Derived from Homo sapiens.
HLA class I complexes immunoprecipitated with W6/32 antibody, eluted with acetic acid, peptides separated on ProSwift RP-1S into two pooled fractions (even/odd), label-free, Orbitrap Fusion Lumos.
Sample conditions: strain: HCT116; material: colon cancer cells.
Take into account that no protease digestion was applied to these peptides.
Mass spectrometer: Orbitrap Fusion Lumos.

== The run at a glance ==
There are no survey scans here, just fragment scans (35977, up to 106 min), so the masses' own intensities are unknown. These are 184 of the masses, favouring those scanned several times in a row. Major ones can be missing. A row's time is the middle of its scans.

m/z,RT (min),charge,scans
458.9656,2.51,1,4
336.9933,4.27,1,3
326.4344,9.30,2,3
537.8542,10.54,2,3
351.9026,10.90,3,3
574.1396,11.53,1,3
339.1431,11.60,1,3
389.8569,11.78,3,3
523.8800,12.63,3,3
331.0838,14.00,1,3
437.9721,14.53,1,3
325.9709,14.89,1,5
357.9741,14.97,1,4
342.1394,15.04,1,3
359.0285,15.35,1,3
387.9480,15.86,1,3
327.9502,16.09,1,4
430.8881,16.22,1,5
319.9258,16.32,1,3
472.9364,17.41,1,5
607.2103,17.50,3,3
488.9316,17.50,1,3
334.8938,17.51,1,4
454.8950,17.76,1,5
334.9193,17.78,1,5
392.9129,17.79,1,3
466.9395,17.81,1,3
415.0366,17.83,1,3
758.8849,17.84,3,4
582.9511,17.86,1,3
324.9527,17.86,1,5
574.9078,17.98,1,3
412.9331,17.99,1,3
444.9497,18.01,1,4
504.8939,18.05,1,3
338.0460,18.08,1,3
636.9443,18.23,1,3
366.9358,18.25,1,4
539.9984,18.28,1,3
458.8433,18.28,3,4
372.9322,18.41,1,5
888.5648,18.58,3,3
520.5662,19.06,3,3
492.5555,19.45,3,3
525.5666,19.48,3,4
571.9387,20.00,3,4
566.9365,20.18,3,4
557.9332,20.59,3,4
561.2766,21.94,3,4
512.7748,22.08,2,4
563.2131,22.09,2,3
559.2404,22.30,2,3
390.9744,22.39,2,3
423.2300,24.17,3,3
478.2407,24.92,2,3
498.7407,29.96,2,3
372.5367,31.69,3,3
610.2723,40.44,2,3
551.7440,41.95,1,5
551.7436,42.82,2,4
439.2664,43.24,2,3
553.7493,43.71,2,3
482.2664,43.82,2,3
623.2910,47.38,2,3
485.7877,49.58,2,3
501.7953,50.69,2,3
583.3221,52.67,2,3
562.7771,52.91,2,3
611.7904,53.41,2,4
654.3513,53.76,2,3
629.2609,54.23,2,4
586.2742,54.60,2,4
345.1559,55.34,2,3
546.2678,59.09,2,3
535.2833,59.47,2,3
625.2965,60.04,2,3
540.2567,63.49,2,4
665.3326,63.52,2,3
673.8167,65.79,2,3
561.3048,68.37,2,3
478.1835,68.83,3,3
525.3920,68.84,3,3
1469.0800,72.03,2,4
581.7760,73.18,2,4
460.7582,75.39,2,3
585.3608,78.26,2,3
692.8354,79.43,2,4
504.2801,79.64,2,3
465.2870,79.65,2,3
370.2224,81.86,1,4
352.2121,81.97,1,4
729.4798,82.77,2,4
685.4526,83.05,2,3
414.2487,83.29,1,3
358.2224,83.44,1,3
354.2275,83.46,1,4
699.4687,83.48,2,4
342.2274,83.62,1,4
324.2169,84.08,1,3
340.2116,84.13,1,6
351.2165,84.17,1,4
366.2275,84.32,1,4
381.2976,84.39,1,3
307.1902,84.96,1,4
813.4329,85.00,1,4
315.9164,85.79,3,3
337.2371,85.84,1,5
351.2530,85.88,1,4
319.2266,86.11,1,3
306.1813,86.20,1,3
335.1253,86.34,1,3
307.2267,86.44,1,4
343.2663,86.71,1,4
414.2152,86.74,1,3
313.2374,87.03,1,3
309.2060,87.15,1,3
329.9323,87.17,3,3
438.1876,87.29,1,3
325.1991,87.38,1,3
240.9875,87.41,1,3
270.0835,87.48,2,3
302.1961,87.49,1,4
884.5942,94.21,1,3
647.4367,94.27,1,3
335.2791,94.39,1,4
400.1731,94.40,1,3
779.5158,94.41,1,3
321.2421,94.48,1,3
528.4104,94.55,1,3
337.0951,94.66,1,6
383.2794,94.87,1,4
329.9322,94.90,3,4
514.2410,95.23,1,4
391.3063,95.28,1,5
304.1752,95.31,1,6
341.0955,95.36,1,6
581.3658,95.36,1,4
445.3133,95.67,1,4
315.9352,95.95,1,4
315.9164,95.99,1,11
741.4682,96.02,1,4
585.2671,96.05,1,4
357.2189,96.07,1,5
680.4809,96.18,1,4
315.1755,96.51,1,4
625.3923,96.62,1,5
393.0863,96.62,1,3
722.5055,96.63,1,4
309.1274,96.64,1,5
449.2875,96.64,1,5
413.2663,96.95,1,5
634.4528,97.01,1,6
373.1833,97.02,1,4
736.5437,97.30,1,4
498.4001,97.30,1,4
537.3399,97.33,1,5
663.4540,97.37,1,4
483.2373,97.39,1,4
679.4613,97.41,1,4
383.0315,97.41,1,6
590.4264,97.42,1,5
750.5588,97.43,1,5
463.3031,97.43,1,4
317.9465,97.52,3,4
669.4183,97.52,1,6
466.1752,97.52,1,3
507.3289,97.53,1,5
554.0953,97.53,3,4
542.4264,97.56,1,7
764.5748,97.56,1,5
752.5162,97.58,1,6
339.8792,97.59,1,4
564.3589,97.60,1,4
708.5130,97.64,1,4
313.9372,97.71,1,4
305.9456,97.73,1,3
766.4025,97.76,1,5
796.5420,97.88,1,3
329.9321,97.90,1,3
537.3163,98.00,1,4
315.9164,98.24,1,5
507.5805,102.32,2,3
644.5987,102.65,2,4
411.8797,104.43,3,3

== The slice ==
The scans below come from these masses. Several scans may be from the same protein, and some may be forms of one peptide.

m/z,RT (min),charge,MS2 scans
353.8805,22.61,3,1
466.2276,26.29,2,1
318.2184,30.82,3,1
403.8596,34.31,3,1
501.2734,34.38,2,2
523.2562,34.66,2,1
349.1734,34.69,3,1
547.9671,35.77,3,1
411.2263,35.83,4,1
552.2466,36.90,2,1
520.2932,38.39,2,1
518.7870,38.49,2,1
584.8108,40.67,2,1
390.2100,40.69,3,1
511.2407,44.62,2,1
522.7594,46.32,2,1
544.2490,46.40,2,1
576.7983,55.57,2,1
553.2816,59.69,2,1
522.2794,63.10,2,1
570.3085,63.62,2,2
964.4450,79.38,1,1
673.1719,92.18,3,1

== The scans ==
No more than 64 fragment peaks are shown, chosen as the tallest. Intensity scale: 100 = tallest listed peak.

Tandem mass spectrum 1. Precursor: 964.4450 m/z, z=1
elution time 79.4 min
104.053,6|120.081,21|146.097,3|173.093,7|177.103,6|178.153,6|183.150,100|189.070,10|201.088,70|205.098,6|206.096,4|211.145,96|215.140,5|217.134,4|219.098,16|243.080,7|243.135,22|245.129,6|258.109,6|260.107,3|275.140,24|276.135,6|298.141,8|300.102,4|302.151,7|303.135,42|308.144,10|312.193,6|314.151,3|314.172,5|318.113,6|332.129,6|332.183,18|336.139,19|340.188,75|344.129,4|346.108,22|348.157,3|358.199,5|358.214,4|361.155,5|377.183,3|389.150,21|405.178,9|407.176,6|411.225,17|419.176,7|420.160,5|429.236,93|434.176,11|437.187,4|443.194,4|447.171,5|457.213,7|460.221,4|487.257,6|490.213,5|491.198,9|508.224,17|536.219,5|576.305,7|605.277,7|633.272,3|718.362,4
Assignments: y2 +EA (219.098), y3 +L (332.183), y4 +P (429.236), y5 +F (576.305), b2 +AE (201.088), b3 +M (332.129), b4 +G (389.150), b5 +F (536.219), b6 +P (633.272), y3-H2O (314.172), y4-H2O (411.225), a2 (173.093), a4 (361.155), a5 (508.224), a6 (605.277), internal-EMG-H2O (300.102), internal-GFP (302.151), internal-EMG (318.113), internal-MGF (336.139), internal-PLE (340.188), internal-FPL (358.214), internal-FPLE (487.257), imm. M (104.053), imm. F (120.081)
Possible peptides:
- AEMGFPLEA [99%]
From: Ubiquitin carboxyl-terminal hydrolase 13 (USP13, Q92995)

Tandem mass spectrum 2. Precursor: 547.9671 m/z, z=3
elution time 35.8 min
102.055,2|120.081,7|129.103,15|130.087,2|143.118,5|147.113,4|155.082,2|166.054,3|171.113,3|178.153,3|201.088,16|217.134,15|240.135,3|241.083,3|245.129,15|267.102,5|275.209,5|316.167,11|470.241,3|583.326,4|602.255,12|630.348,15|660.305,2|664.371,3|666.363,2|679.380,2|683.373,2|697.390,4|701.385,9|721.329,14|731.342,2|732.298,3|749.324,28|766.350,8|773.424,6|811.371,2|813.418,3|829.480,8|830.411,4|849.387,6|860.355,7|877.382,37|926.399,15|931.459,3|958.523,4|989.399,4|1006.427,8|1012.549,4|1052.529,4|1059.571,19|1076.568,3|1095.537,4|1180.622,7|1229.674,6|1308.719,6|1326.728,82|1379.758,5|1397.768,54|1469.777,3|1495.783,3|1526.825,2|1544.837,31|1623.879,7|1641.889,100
Assignments: y1 +K (147.113), y2 +K (275.209), y5 +PEE (630.348), y6 +A (701.385), y7 +K (829.480), y8 +E (958.523), y9 +T (1059.571), y11 +GI (1229.674), y12 +P (1326.728), y13 +A (1397.768), y14 +F (1544.837), b2 +PF (245.129), b3 +A (316.167), b5 +PG (470.241), b6 +I (583.326), b8 +TE (813.418), b10 +KA (1012.549), b14 (1495.783), y1-H2O (129.103), y1-NH3 (130.087), y6-H2O (683.373), y12-H2O (1308.719), y13-H2O (1379.758), y14-H2O (1526.825), b7-H2O (666.363), a2 (217.134), precursor (1641.889), internal-GI-CO (143.118), internal-PG (155.082), internal-GI (171.113), imm. E (102.055), imm. F (120.081)
Possible peptides:
- PFAPGITEKAPEEKK [99%]
From: Perilipin-3 (PLIN3, O60664)

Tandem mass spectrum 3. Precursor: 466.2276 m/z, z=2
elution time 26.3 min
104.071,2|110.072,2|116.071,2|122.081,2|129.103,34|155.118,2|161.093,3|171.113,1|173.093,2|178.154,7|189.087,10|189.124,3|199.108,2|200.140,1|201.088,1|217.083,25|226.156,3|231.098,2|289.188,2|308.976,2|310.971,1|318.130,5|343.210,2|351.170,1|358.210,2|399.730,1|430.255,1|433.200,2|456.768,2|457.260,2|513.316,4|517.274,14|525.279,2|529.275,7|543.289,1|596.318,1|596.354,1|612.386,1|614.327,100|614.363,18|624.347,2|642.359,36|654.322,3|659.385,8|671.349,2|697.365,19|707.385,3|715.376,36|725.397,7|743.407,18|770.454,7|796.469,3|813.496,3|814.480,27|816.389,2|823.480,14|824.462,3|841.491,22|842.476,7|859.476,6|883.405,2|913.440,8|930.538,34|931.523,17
Assignments: y3 +PRA (343.210), y5 +SS (517.274), y6 +P (614.327), y7 +T (715.376), b2 +SE (217.083), b3 +T (318.130), y6-H2O (596.318), y7-H2O (697.365), a2 (189.087), internal-PSSPR (525.279)
Possible peptides:
- SETPSSPRA [85%]

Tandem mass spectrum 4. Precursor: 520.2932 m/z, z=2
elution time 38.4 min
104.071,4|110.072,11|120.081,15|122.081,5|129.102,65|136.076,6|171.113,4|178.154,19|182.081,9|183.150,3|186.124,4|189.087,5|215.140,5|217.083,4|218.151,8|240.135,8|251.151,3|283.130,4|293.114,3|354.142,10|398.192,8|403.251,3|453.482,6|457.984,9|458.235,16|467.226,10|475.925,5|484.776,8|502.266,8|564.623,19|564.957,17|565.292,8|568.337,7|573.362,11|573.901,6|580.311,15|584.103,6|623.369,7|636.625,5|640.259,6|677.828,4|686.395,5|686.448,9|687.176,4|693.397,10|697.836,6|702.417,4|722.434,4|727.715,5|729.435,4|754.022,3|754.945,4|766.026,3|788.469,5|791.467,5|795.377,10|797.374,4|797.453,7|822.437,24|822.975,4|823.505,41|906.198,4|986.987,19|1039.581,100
Assignments: y2 +KA (218.151), y5 +LLE (573.362), y6 +L (686.448), y7 +H (823.505), b2 +SE (217.083), b3 +H (354.142), b4 +L (467.226), b5 +L (580.311), b6 +L (693.397), b7 +E (822.437), y7-H2O^2 (403.251), a2 (189.087), precursor (1039.581), imm. H (110.072)
Possible peptides:
- SEHLLLEKA [99%]
From: Solute carrier family 12 member 8 (SLC12A8, A0AV02)

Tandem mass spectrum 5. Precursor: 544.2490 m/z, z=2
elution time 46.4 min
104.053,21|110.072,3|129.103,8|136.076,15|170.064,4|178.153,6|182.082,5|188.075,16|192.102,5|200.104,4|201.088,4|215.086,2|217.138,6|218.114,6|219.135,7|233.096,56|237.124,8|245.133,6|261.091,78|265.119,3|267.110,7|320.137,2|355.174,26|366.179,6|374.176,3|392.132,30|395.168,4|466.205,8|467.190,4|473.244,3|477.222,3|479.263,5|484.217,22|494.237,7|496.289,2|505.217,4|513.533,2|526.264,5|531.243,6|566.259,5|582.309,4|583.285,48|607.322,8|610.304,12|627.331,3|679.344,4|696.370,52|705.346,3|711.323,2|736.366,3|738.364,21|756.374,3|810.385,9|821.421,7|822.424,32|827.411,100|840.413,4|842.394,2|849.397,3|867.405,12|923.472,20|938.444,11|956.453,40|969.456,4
Assignments: y2 +QA (218.114), y3 +H (355.174), y4 +E (484.217), y5 +V (583.285), y6 +L (696.370), y7 +M (827.411), y8 +E (956.453), b2 +ME (261.091), b3 +M (392.132), b4 +L (505.217), y2-H2O (200.104), y2-NH3 (201.088), y4-H2O (466.205), y4-NH3 (467.190), y5-NH3 (566.259), y6-NH3 (679.344), y7-NH3 (810.385), y8-H2O (938.444), a2 (233.096), a4 (477.222), internal-ML-CO (217.138), internal-ML (245.133), internal-EH (267.110), internal-VEH (366.179), internal-EML (374.176), internal-EHQ (395.168), internal-EMLV (473.244), internal-LVEH (479.263), internal-VEHQ (494.237), imm. M (104.053), imm. H (110.072)
Possible peptides:
- MEMLVEHQA [99%]
From: 26S proteasome non-ATPase regulatory subunit 13 (PSMD13, Q9UNM6)

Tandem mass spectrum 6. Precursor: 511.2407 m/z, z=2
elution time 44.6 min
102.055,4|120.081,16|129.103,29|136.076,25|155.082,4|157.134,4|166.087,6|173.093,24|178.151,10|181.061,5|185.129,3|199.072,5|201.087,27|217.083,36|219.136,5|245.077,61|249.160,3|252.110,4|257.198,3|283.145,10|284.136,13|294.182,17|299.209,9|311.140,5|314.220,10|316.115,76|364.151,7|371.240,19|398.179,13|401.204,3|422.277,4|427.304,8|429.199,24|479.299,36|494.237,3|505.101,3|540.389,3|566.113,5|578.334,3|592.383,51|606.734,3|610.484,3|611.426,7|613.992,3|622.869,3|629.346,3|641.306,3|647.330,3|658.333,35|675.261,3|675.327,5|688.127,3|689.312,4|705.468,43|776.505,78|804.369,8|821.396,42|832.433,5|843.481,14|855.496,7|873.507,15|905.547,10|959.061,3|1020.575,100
Assignments: y3 +HGA (284.136), y4 +N (398.179), y6 +FI (658.333), y7 +Y (821.396), b2 +AE (201.087), b3 +Y (364.151), y5-NH3 (494.237), y6-NH3 (641.306), y7-NH3 (804.369), b7-H2O^2 (429.199), a2 (173.093), imm. E (102.055), imm. F (120.081), imm. Y (136.076)
Possible peptides:
- AEYFINHGA [95%]
From: Protein phosphatase 1 regulatory subunit 12B (PPP1R12B, O60237)

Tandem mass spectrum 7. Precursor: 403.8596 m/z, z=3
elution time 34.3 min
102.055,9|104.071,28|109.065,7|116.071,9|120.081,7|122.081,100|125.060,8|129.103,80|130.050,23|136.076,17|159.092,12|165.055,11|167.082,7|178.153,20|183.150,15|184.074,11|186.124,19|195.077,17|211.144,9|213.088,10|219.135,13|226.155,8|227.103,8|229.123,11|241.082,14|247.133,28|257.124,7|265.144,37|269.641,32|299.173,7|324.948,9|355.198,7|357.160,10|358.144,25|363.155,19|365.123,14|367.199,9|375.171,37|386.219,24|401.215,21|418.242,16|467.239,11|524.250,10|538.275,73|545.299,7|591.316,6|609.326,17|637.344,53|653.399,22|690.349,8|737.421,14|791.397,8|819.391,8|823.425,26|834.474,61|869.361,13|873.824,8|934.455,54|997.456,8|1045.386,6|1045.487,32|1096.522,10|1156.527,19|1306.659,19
Assignments: y1 +P (116.071), y3 +RE (401.215), y4 +H (538.275), y4^2 (269.641), y5 +V (637.344), y6 +W (823.425), y2-H2O (227.103), y7-NH3 (934.455), y7-H2O^2 (467.239), b2-H2O (241.082), a1 (102.055), imm. W (159.092)
Possible peptides:
- EEQWVHREP [99%]
From: Histone-lysine N-methyltransferase ASH1L (ASH1L, Q9NR48)

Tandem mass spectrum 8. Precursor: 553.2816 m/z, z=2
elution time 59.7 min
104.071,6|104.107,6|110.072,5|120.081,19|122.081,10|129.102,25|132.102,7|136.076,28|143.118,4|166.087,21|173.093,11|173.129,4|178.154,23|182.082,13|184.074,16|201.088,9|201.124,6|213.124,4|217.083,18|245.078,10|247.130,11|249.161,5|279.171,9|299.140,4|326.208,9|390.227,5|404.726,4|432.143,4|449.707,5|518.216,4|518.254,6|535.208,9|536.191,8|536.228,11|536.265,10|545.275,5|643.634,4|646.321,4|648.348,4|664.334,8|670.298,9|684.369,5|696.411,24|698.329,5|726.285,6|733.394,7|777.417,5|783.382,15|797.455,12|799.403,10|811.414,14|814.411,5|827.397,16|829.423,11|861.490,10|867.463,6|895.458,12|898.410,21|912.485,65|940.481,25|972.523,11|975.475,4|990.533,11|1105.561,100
Assignments: y1 +F (166.087), y2 +L (279.171), y5 +KYY (733.394), y6 +K (861.490), y7 +E (990.533), b2 +DE (245.078), b5 +KKY (664.334), b6 +Y (827.397), b7 +L (940.481), y7-H2O (972.523), b5-H2O (646.321), a2 (217.083), a6 (799.403), a7 (912.485), precursor (1105.561), imm. F (120.081), imm. Y (136.076)
Possible peptides:
- DEKKYYLF [99%]
From: Nuclear inhibitor of protein phosphatase 1 (PPP1R8, Q12972)

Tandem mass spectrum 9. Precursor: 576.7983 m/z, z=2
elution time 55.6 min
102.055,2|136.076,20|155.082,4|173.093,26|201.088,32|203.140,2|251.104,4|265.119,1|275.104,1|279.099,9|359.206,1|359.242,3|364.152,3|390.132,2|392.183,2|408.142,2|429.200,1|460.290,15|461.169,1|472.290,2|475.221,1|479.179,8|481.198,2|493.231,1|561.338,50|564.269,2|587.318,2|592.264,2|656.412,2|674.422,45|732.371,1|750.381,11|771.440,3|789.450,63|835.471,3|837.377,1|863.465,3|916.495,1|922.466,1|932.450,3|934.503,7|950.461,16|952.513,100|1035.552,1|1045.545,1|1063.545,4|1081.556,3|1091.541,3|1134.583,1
Assignments: y2 +IA (203.140), y3 +R (359.242), y4 +T (460.290), y5 +T (561.338), y6 +L (674.422), y7 +D (789.450), y8 +Y (952.513), y9 +E (1081.556), b2 +AE (201.088), b3 +Y (364.152), b4 +D (479.179), b5 +L (592.264), b8 +TTR (950.461), b9 +I (1063.545), y6-H2O (656.412), y7-H2O (771.440), y8-H2O (934.503), b4-H2O (461.169), b8-H2O (932.450), b9-H2O (1045.545), a2 (173.093), a5 (564.269), a8 (922.466), a9 (1035.552), internal-YD-CO (251.104), internal-YD (279.099), internal-TTR (359.206), internal-EYD-H2O (390.132), internal-YDL (392.183), internal-EYD (408.142), internal-LTTR (472.290), internal-YDLT (493.231), imm. E (102.055), imm. Y (136.076)
Possible peptides:
- AEYDLTTRIA [99%]
From: Eukaryotic translation initiation factor 3 subunit E (EIF3E, P60228)

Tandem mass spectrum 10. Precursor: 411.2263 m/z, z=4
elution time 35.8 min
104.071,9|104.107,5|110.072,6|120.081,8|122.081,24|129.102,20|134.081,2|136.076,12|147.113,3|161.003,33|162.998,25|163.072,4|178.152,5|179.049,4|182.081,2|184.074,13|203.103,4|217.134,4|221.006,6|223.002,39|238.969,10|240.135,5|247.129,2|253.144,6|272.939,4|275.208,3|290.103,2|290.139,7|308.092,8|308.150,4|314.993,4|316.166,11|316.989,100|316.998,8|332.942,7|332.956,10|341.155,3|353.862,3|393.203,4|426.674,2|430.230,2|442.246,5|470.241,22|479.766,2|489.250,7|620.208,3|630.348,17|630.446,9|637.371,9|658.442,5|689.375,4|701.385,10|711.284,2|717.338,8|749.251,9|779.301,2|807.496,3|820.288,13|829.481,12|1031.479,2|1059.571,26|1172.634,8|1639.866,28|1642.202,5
The same neutral mass as scan 2, at another charge and at about the same time. Shared peaks include scan 2's b3, b5, y1, y2, y5, y6, y7 and y9.
Assignments: y1 +K (147.113), y2 +K (275.208), y5 +PEE (630.348), y6 +A (701.385), y7 +K (829.481), y8^2 +E (479.766), y9 +T (1059.571), y9^3 (353.862), b3 +PFA (316.166), b5 +PG (470.241), y1-H2O (129.102), a2 (217.134), a5 (442.246), imm. F (120.081)
Possible peptides:
- PFAPGITEKAPEEKK [99%]
From: Perilipin-3 (PLIN3, O60664)

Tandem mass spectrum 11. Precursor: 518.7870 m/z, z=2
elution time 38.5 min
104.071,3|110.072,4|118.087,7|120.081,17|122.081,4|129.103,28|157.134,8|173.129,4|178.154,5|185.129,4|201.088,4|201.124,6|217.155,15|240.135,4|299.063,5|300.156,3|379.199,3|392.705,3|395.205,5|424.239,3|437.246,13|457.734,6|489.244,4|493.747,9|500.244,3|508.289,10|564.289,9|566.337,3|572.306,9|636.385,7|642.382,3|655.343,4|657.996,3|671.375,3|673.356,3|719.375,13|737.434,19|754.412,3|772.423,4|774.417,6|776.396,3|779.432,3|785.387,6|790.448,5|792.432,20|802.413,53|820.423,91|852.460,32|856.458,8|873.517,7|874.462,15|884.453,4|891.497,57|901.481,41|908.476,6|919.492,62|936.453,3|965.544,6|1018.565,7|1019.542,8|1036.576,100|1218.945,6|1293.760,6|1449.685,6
Assignments: y1 +V (118.087), y2 +V (217.155), y7 (779.432), y8 +E (908.476), b5 (572.306), b6 +F (719.375), b7 +T (820.423), b8 +V (919.492), b2-H2O (240.135), b7-H2O (802.413), b8-H2O (901.481), a7 (792.432), a8 (891.497), precursor (1036.576), imm. F (120.081)
Possible peptides:
- KEKADFTVV [99%]
From: DNA ligase 3 (LIG3, P49916)
Further peaks fit a co-eluting peptide: ALDTKIGRY (2+), giving b2 (185.129), b3 (300.156), y3 (395.205), y4 (508.289), y5 (636.385), b6 (642.382), y6 (737.434), y7 (852.460), y8 (965.544)

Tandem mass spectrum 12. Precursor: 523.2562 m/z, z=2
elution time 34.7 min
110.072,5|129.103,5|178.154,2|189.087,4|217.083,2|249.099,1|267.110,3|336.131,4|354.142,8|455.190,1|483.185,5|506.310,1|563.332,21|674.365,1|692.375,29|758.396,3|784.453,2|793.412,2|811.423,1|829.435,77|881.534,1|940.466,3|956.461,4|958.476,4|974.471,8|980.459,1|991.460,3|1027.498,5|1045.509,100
Assignments: y4 (506.310), y5 +G (563.332), y6 +E (692.375), y7 +H (829.435), y8 +E (958.476), b2 +SE (217.083), b3 +H (354.142), b4 +E (483.185), b8 (956.461), y6-H2O (674.365), y7-H2O (811.423), y8-H2O (940.466), b3-H2O (336.131), a2 (189.087), a4 (455.190), precursor (1045.509), internal-EH-H2O (249.099), internal-EH (267.110), imm. H (110.072)
Possible peptides:
- SEHEGFLRA [99%]
From: Amyloid beta precursor like protein 1 (APLP1, P51693)

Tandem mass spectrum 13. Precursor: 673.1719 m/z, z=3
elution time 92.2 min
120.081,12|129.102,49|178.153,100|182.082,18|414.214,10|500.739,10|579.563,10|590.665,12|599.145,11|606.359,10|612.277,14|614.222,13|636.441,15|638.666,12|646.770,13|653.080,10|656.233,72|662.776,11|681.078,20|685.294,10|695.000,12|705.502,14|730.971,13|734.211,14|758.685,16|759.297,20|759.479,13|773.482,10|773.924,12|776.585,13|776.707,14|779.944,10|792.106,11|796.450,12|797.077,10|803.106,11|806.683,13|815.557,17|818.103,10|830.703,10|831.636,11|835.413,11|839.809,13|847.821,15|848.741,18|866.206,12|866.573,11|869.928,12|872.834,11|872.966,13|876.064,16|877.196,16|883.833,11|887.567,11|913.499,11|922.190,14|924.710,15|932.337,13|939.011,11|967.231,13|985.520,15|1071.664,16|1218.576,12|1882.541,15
Assignments: nothing assigned
Possible peptides: unassigned

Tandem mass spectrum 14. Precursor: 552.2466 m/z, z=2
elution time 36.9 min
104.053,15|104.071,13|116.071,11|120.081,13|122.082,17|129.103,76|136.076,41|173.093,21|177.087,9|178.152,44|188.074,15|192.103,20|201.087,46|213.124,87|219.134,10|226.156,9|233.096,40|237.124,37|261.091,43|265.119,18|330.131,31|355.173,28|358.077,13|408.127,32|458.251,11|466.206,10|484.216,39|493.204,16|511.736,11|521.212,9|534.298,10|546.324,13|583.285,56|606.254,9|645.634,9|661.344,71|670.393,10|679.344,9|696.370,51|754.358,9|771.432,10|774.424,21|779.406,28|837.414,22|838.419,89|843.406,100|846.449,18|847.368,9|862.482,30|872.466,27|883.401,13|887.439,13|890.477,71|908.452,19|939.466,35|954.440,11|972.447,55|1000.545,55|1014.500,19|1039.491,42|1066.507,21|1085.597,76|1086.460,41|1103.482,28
Compared with scan 5, the neutral mass is about 16.00 Da heavier. Shared peaks include scan 5's b2, y3, y4, y5 and y6. Moved by the same mass: scan 5's b3 to 408.127, b4 to 521.212, y7 to 843.406, y8 to 972.447.
Assignments: y3 +HQA (355.173), y4 +E (484.216), y5 +V (583.285), y6 +L (696.370), y7 +M(+15.99) (843.406), y8 +E (972.447), b2 +ME (261.091), b3 +M(+15.99) (408.127), b4 +L (521.212), y2-NH3 (201.087), y4-H2O (466.206), y6-NH3 (679.344), y7-CH4SO (779.406), y8-CH4SO (908.452), y8-H2O (954.440), a2 (233.096), precursor (1103.482), imm. M (104.053)
Possible peptides:
- MEM(+15.99)LVEHQA [99%]
From: 26S proteasome non-ATPase regulatory subunit 13 (PSMD13, Q9UNM6)

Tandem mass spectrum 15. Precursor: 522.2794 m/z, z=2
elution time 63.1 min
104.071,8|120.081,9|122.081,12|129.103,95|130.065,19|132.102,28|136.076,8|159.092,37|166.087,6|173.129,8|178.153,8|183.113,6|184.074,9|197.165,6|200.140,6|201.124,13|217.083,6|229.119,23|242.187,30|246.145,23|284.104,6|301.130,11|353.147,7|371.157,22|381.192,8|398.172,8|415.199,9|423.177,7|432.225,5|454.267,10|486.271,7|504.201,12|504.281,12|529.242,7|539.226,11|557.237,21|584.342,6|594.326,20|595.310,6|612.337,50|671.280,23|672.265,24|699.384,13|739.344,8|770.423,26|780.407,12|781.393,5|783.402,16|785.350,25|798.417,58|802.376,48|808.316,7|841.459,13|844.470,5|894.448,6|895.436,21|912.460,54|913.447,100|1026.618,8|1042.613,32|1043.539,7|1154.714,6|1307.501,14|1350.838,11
Assignments: y1 +L (132.102), y2 +N (246.145), y3 +W (432.225), y7 (802.376), b2 +KL (242.187), b4 +PD (454.267), b6 +GT (612.337), b7 +W (798.417), b8 +N (912.460), y2-NH3 (229.119), y3-NH3 (415.199), y7-NH3 (785.350), b6-H2O (594.326), b6-NH3 (595.310), b7-H2O (780.407), b7-NH3 (781.393), b8-H2O (894.448), b8-NH3 (895.436), a6 (584.342), a7 (770.423), internal-WN (301.130), internal-PDGT (371.157), internal-PDGTW (557.237), internal-PDGTWN (671.280), imm. W (159.092)
Possible peptides:
- KLPDGTWNL [99%]
From: Dual specificity tyrosine-phosphorylation-regulated kinase 1A (DYRK1A, Q13627)

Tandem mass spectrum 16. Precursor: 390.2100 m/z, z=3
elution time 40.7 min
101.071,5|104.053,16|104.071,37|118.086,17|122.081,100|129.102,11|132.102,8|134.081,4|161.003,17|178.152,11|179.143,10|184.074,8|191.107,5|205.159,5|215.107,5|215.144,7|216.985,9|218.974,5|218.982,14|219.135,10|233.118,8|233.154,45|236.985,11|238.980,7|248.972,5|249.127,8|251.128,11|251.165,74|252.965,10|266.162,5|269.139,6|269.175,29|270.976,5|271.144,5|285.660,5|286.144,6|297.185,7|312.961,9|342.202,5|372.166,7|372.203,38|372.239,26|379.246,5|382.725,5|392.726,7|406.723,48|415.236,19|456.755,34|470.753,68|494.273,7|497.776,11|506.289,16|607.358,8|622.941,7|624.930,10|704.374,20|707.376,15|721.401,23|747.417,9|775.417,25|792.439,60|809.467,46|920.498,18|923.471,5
Assignments: y1 +V (118.086), y2 +M (249.127), b3 +KLH (379.246), b4 +D (494.273), b5 +I (607.358), b6 +N (721.401), b7 +A (792.439), b8 +Q (920.498), b6-NH3 (704.374), b7-NH3 (775.417), imm. Q (101.071), imm. M (104.053)
Possible peptides:
- KLHDINAQMV [99%]
From: AP-2 complex subunit beta (AP2B1, P63010)

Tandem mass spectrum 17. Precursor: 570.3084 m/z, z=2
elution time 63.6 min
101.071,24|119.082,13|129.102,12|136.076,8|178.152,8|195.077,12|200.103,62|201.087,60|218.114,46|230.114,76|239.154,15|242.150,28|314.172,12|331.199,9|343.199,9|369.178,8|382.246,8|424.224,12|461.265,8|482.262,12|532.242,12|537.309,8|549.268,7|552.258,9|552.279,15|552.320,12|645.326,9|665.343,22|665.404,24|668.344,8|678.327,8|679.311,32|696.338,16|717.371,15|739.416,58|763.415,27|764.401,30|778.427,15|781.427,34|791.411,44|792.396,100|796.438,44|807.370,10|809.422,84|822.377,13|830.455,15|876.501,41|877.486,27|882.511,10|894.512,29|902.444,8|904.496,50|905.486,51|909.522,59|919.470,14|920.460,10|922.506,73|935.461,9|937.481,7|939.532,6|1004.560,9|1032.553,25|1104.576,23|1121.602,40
Assignments: y2 +QA (218.114), y3 +L (331.199), y7 (882.511), b4 (549.268), b5 +F (696.338), b6 +L (809.422), b7 +L (922.506), y2-H2O (200.103), y2-NH3 (201.087), y3-NH3 (314.172), b3-NH3 (369.178), b4-NH3 (532.242), b5-H2O (678.327), b5-NH3 (679.311), b6-H2O (791.411), b6-NH3 (792.396), b7-H2O (904.496), b7-NH3 (905.486), b8-H2O (1032.553), a1 (101.071), a2 (230.114), a5 (668.344), a6 (781.427), a7 (894.512), internal-LQ (242.150), internal-YFL (424.224), internal-YFLL (537.309), internal-KYFL (552.320), imm. Y (136.076)
Possible peptides:
- QEKYFLLQA [99%]
From: Nucleoporin-62 C-terminal-like protein (NUP62CL, Q9H1M0)

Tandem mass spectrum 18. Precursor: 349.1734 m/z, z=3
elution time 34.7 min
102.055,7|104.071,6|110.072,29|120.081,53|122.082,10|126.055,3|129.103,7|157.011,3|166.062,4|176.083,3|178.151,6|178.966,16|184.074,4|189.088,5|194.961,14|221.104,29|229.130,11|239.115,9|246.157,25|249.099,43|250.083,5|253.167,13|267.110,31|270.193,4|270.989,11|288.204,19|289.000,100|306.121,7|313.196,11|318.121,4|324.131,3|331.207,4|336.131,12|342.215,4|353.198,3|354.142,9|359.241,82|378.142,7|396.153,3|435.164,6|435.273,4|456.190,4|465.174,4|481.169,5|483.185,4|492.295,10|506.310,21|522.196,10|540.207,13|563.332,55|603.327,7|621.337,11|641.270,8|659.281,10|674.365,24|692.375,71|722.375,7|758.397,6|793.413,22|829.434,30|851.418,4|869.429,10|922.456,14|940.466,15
Same neutral mass as scan 12, at another charge and at about the same time. Recurring here: that scan's b3, b4, y4, y5, y6 and y7.
Assignments: y2 +RA (246.157), y3 +L (359.241), y4 +F (506.310), y5 +G (563.332), y6 +E (692.375), y7 +H (829.434), b3 +SEH (354.142), b4 +E (483.185), b5 +G (540.207), y2-NH3 (229.130), y3-NH3 (342.215), y6-H2O (674.365), y8-H2O (940.466), b3-H2O (336.131), b4-H2O (465.174), b5-H2O (522.196), a2 (189.088), internal-EH-CO (239.115), internal-EH-H2O (249.099), internal-EH (267.110), internal-LR (270.193), internal-HEG-H2O (306.121), internal-HEG (324.131), internal-EHE-H2O (378.142), internal-EHE (396.153), imm. E (102.055), imm. H (110.072), imm. F (120.081)
Possible peptides:
- SEHEGFLRA [99%]
From: Amyloid beta precursor like protein 1 (APLP1, P51693)

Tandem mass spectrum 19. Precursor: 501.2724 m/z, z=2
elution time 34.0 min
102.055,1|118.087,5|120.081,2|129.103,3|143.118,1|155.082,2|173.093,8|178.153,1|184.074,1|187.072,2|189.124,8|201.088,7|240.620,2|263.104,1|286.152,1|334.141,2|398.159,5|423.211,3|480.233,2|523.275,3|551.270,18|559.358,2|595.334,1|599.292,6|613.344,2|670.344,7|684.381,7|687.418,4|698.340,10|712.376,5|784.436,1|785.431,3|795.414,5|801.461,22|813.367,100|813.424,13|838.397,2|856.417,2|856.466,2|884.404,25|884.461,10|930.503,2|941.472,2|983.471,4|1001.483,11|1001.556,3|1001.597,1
Assignments: y1 +V (118.087), y2 +A (189.124), y5 +RIT (559.358), y6 +Q (687.418), y7 +N (801.461), y8 +E (930.503), b2 +AE (201.088), b5 +NQR (599.292), b6 +I (712.376), b7 +T (813.424), b8 +A (884.461), y7-NH3 (784.436), b7-H2O (795.414), a2 (173.093), a6 (684.381), a7 (785.431), a8 (856.466), imm. E (102.055)
Possible peptides:
- AENQRITAV [99%]
From: Cleavage stimulation factor subunit 3 (CSTF3, Q12996)
Further peaks fit a co-eluting peptide: REHGAFDAV (2+), giving b2 (286.152), b3 (423.211), b4 (480.233), b5 (551.270), b6 (698.340), b7 (813.367), b8 (884.404)

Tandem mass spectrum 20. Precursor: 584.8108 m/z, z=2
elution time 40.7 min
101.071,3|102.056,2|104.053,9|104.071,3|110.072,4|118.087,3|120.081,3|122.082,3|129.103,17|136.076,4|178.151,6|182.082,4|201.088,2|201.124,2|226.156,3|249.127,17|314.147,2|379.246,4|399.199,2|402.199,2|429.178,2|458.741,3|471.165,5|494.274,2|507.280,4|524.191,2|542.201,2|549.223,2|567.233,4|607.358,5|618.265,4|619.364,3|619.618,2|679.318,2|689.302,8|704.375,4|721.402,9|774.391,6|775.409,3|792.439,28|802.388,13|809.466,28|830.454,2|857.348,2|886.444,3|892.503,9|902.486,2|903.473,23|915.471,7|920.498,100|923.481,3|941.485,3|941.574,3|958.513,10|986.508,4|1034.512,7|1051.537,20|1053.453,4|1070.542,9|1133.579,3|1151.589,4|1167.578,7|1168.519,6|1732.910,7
Same neutral mass as scan 16, at another charge and at about the same time. Shared peaks include scan 16's b3, b4, b5, b6, b7, b8, y1 and y2.
Assignments: y1 +V (118.087), y2 +M (249.127), b3 +KLH (379.246), b4 +D (494.274), b5 +I (607.358), b6 +N (721.402), b7 +A (792.439), b8 +Q (920.498), b9 +M (1051.537), b6-NH3 (704.375), b7-NH3 (775.409), b8-H2O (902.486), b8-NH3 (903.473), b9-NH3 (1034.512), a8 (892.503), internal-NAQ (314.147), imm. Q (101.071), imm. M (104.053), imm. H (110.072)
Possible peptides:
- KLHDINAQMV [99%]
From: AP-2 complex subunit beta (AP2B1, P63010)

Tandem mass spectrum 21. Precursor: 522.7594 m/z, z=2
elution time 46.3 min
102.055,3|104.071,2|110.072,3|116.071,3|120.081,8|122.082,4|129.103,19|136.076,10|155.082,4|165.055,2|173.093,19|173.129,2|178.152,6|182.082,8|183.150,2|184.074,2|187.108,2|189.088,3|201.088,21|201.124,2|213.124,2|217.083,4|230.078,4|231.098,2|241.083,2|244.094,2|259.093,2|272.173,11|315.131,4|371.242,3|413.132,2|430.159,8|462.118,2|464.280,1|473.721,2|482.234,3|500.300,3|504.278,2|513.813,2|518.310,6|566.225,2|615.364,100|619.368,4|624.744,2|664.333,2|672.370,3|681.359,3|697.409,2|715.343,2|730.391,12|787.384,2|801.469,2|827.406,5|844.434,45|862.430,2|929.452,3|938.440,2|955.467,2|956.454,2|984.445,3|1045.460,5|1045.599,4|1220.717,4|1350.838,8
Assignments: y1 +P (116.071), y2 +R (272.173), y3 +V (371.242), y4 +F (518.310), y5 +P (615.364), y6 +D (730.391), y7 +N (844.434), b2 +AE (201.088), b3 +N (315.131), b4 +D (430.159), b8 (929.452), y4-H2O (500.300), y7-NH3 (827.406), y8-H2O (955.467), y8-NH3 (956.454), b4-NH3 (413.132), a2 (173.093), internal-ND (230.078), internal-EN (244.094), imm. E (102.055), imm. F (120.081)
Possible peptides:
- AENDPFVRP [99%]
From: Serine/threonine-protein kinase tousled-like 1 (TLK1, Q9UKI8)

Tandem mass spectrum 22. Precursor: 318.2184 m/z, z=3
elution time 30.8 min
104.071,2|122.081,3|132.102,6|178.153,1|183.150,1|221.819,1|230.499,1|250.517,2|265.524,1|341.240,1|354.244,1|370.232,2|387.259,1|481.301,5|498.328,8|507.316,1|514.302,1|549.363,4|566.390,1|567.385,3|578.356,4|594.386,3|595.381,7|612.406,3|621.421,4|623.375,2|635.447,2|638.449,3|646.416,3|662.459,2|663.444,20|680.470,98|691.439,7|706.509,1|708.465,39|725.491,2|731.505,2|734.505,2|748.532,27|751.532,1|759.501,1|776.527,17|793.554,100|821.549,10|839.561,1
Assignments: y1 +L (132.102), b3 +RRG (370.232), b4 +K (498.328), b5 +P (595.381), b6 +L (708.465), b7 +I (821.549), y5-NH3 (566.390), b4-NH3 (481.301), b5-NH3 (578.356), b6-NH3 (691.439), a5 (567.385), a6 (680.470), a7 (793.554)
Possible peptides:
- RRGKPLIL [95%]
From: MAX gene-associated protein (MGA, Q8IWI9)

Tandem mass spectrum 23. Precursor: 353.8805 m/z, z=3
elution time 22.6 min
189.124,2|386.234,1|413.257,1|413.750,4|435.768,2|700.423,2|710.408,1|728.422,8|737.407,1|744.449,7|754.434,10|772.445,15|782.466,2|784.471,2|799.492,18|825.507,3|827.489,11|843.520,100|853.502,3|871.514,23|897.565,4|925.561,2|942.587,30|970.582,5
Assignments: y2 +VA (189.124), b6 (772.445), b7 +V (871.514), b8 +V (970.582), b6-H2O (754.434), b7-H2O (853.502), a6 (744.449), a7 (843.520), a8 (942.587)
Possible peptides:
- REKRTTVVA [90%]
From: Eukaryotic translation initiation factor 3 subunit E (EIF3E, P60228)

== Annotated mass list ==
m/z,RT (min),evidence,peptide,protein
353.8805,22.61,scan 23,REKRTTVVA,EIF3E
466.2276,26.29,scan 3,SETPSSPRA,-
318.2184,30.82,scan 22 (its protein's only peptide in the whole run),RRGKPLIL,MGA (rests on one peptide)
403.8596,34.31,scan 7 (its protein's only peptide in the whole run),EEQWVHREP,ASH1L (rests on one peptide)
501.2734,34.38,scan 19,AENQRITAV,CSTF3
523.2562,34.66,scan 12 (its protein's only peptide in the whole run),SEHEGFLRA,APLP1 (rests on one peptide)
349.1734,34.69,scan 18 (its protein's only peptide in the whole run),SEHEGFLRA,APLP1 (rests on one peptide)
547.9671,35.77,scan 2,PFAPGITEKAPEEKK,PLIN3
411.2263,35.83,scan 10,PFAPGITEKAPEEKK,PLIN3
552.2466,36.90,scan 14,MEM(+15.99)LVEHQA,PSMD13
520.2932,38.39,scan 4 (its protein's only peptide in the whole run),SEHLLLEKA,SLC12A8 (rests on one peptide)
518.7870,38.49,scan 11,KEKADFTVV,LIG3
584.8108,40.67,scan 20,KLHDINAQMV,AP2B1
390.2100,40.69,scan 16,KLHDINAQMV,AP2B1
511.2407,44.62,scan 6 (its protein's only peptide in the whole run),AEYFINHGA,PPP1R12B (rests on one peptide)
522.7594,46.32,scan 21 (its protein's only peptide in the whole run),AENDPFVRP,TLK1 (rests on one peptide)
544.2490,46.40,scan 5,MEMLVEHQA,PSMD13
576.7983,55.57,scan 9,AEYDLTTRIA,EIF3E
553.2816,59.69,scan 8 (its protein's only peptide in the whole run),DEKKYYLF,PPP1R8 (rests on one peptide)
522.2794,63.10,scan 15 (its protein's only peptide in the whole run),KLPDGTWNL,DYRK1A (rests on one peptide)
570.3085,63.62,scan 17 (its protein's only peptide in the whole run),QEKYFLLQA,NUP62CL (rests on one peptide)
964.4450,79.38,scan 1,AEMGFPLEA,USP13
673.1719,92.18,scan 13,unlabelled,-

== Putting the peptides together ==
- Scans 9 and 23: 2 peptides of Eukaryotic translation initiation factor 3 subunit E (EIF3E, P60228). These scans cover residues 2-11 and 71-79 of its 445 residues.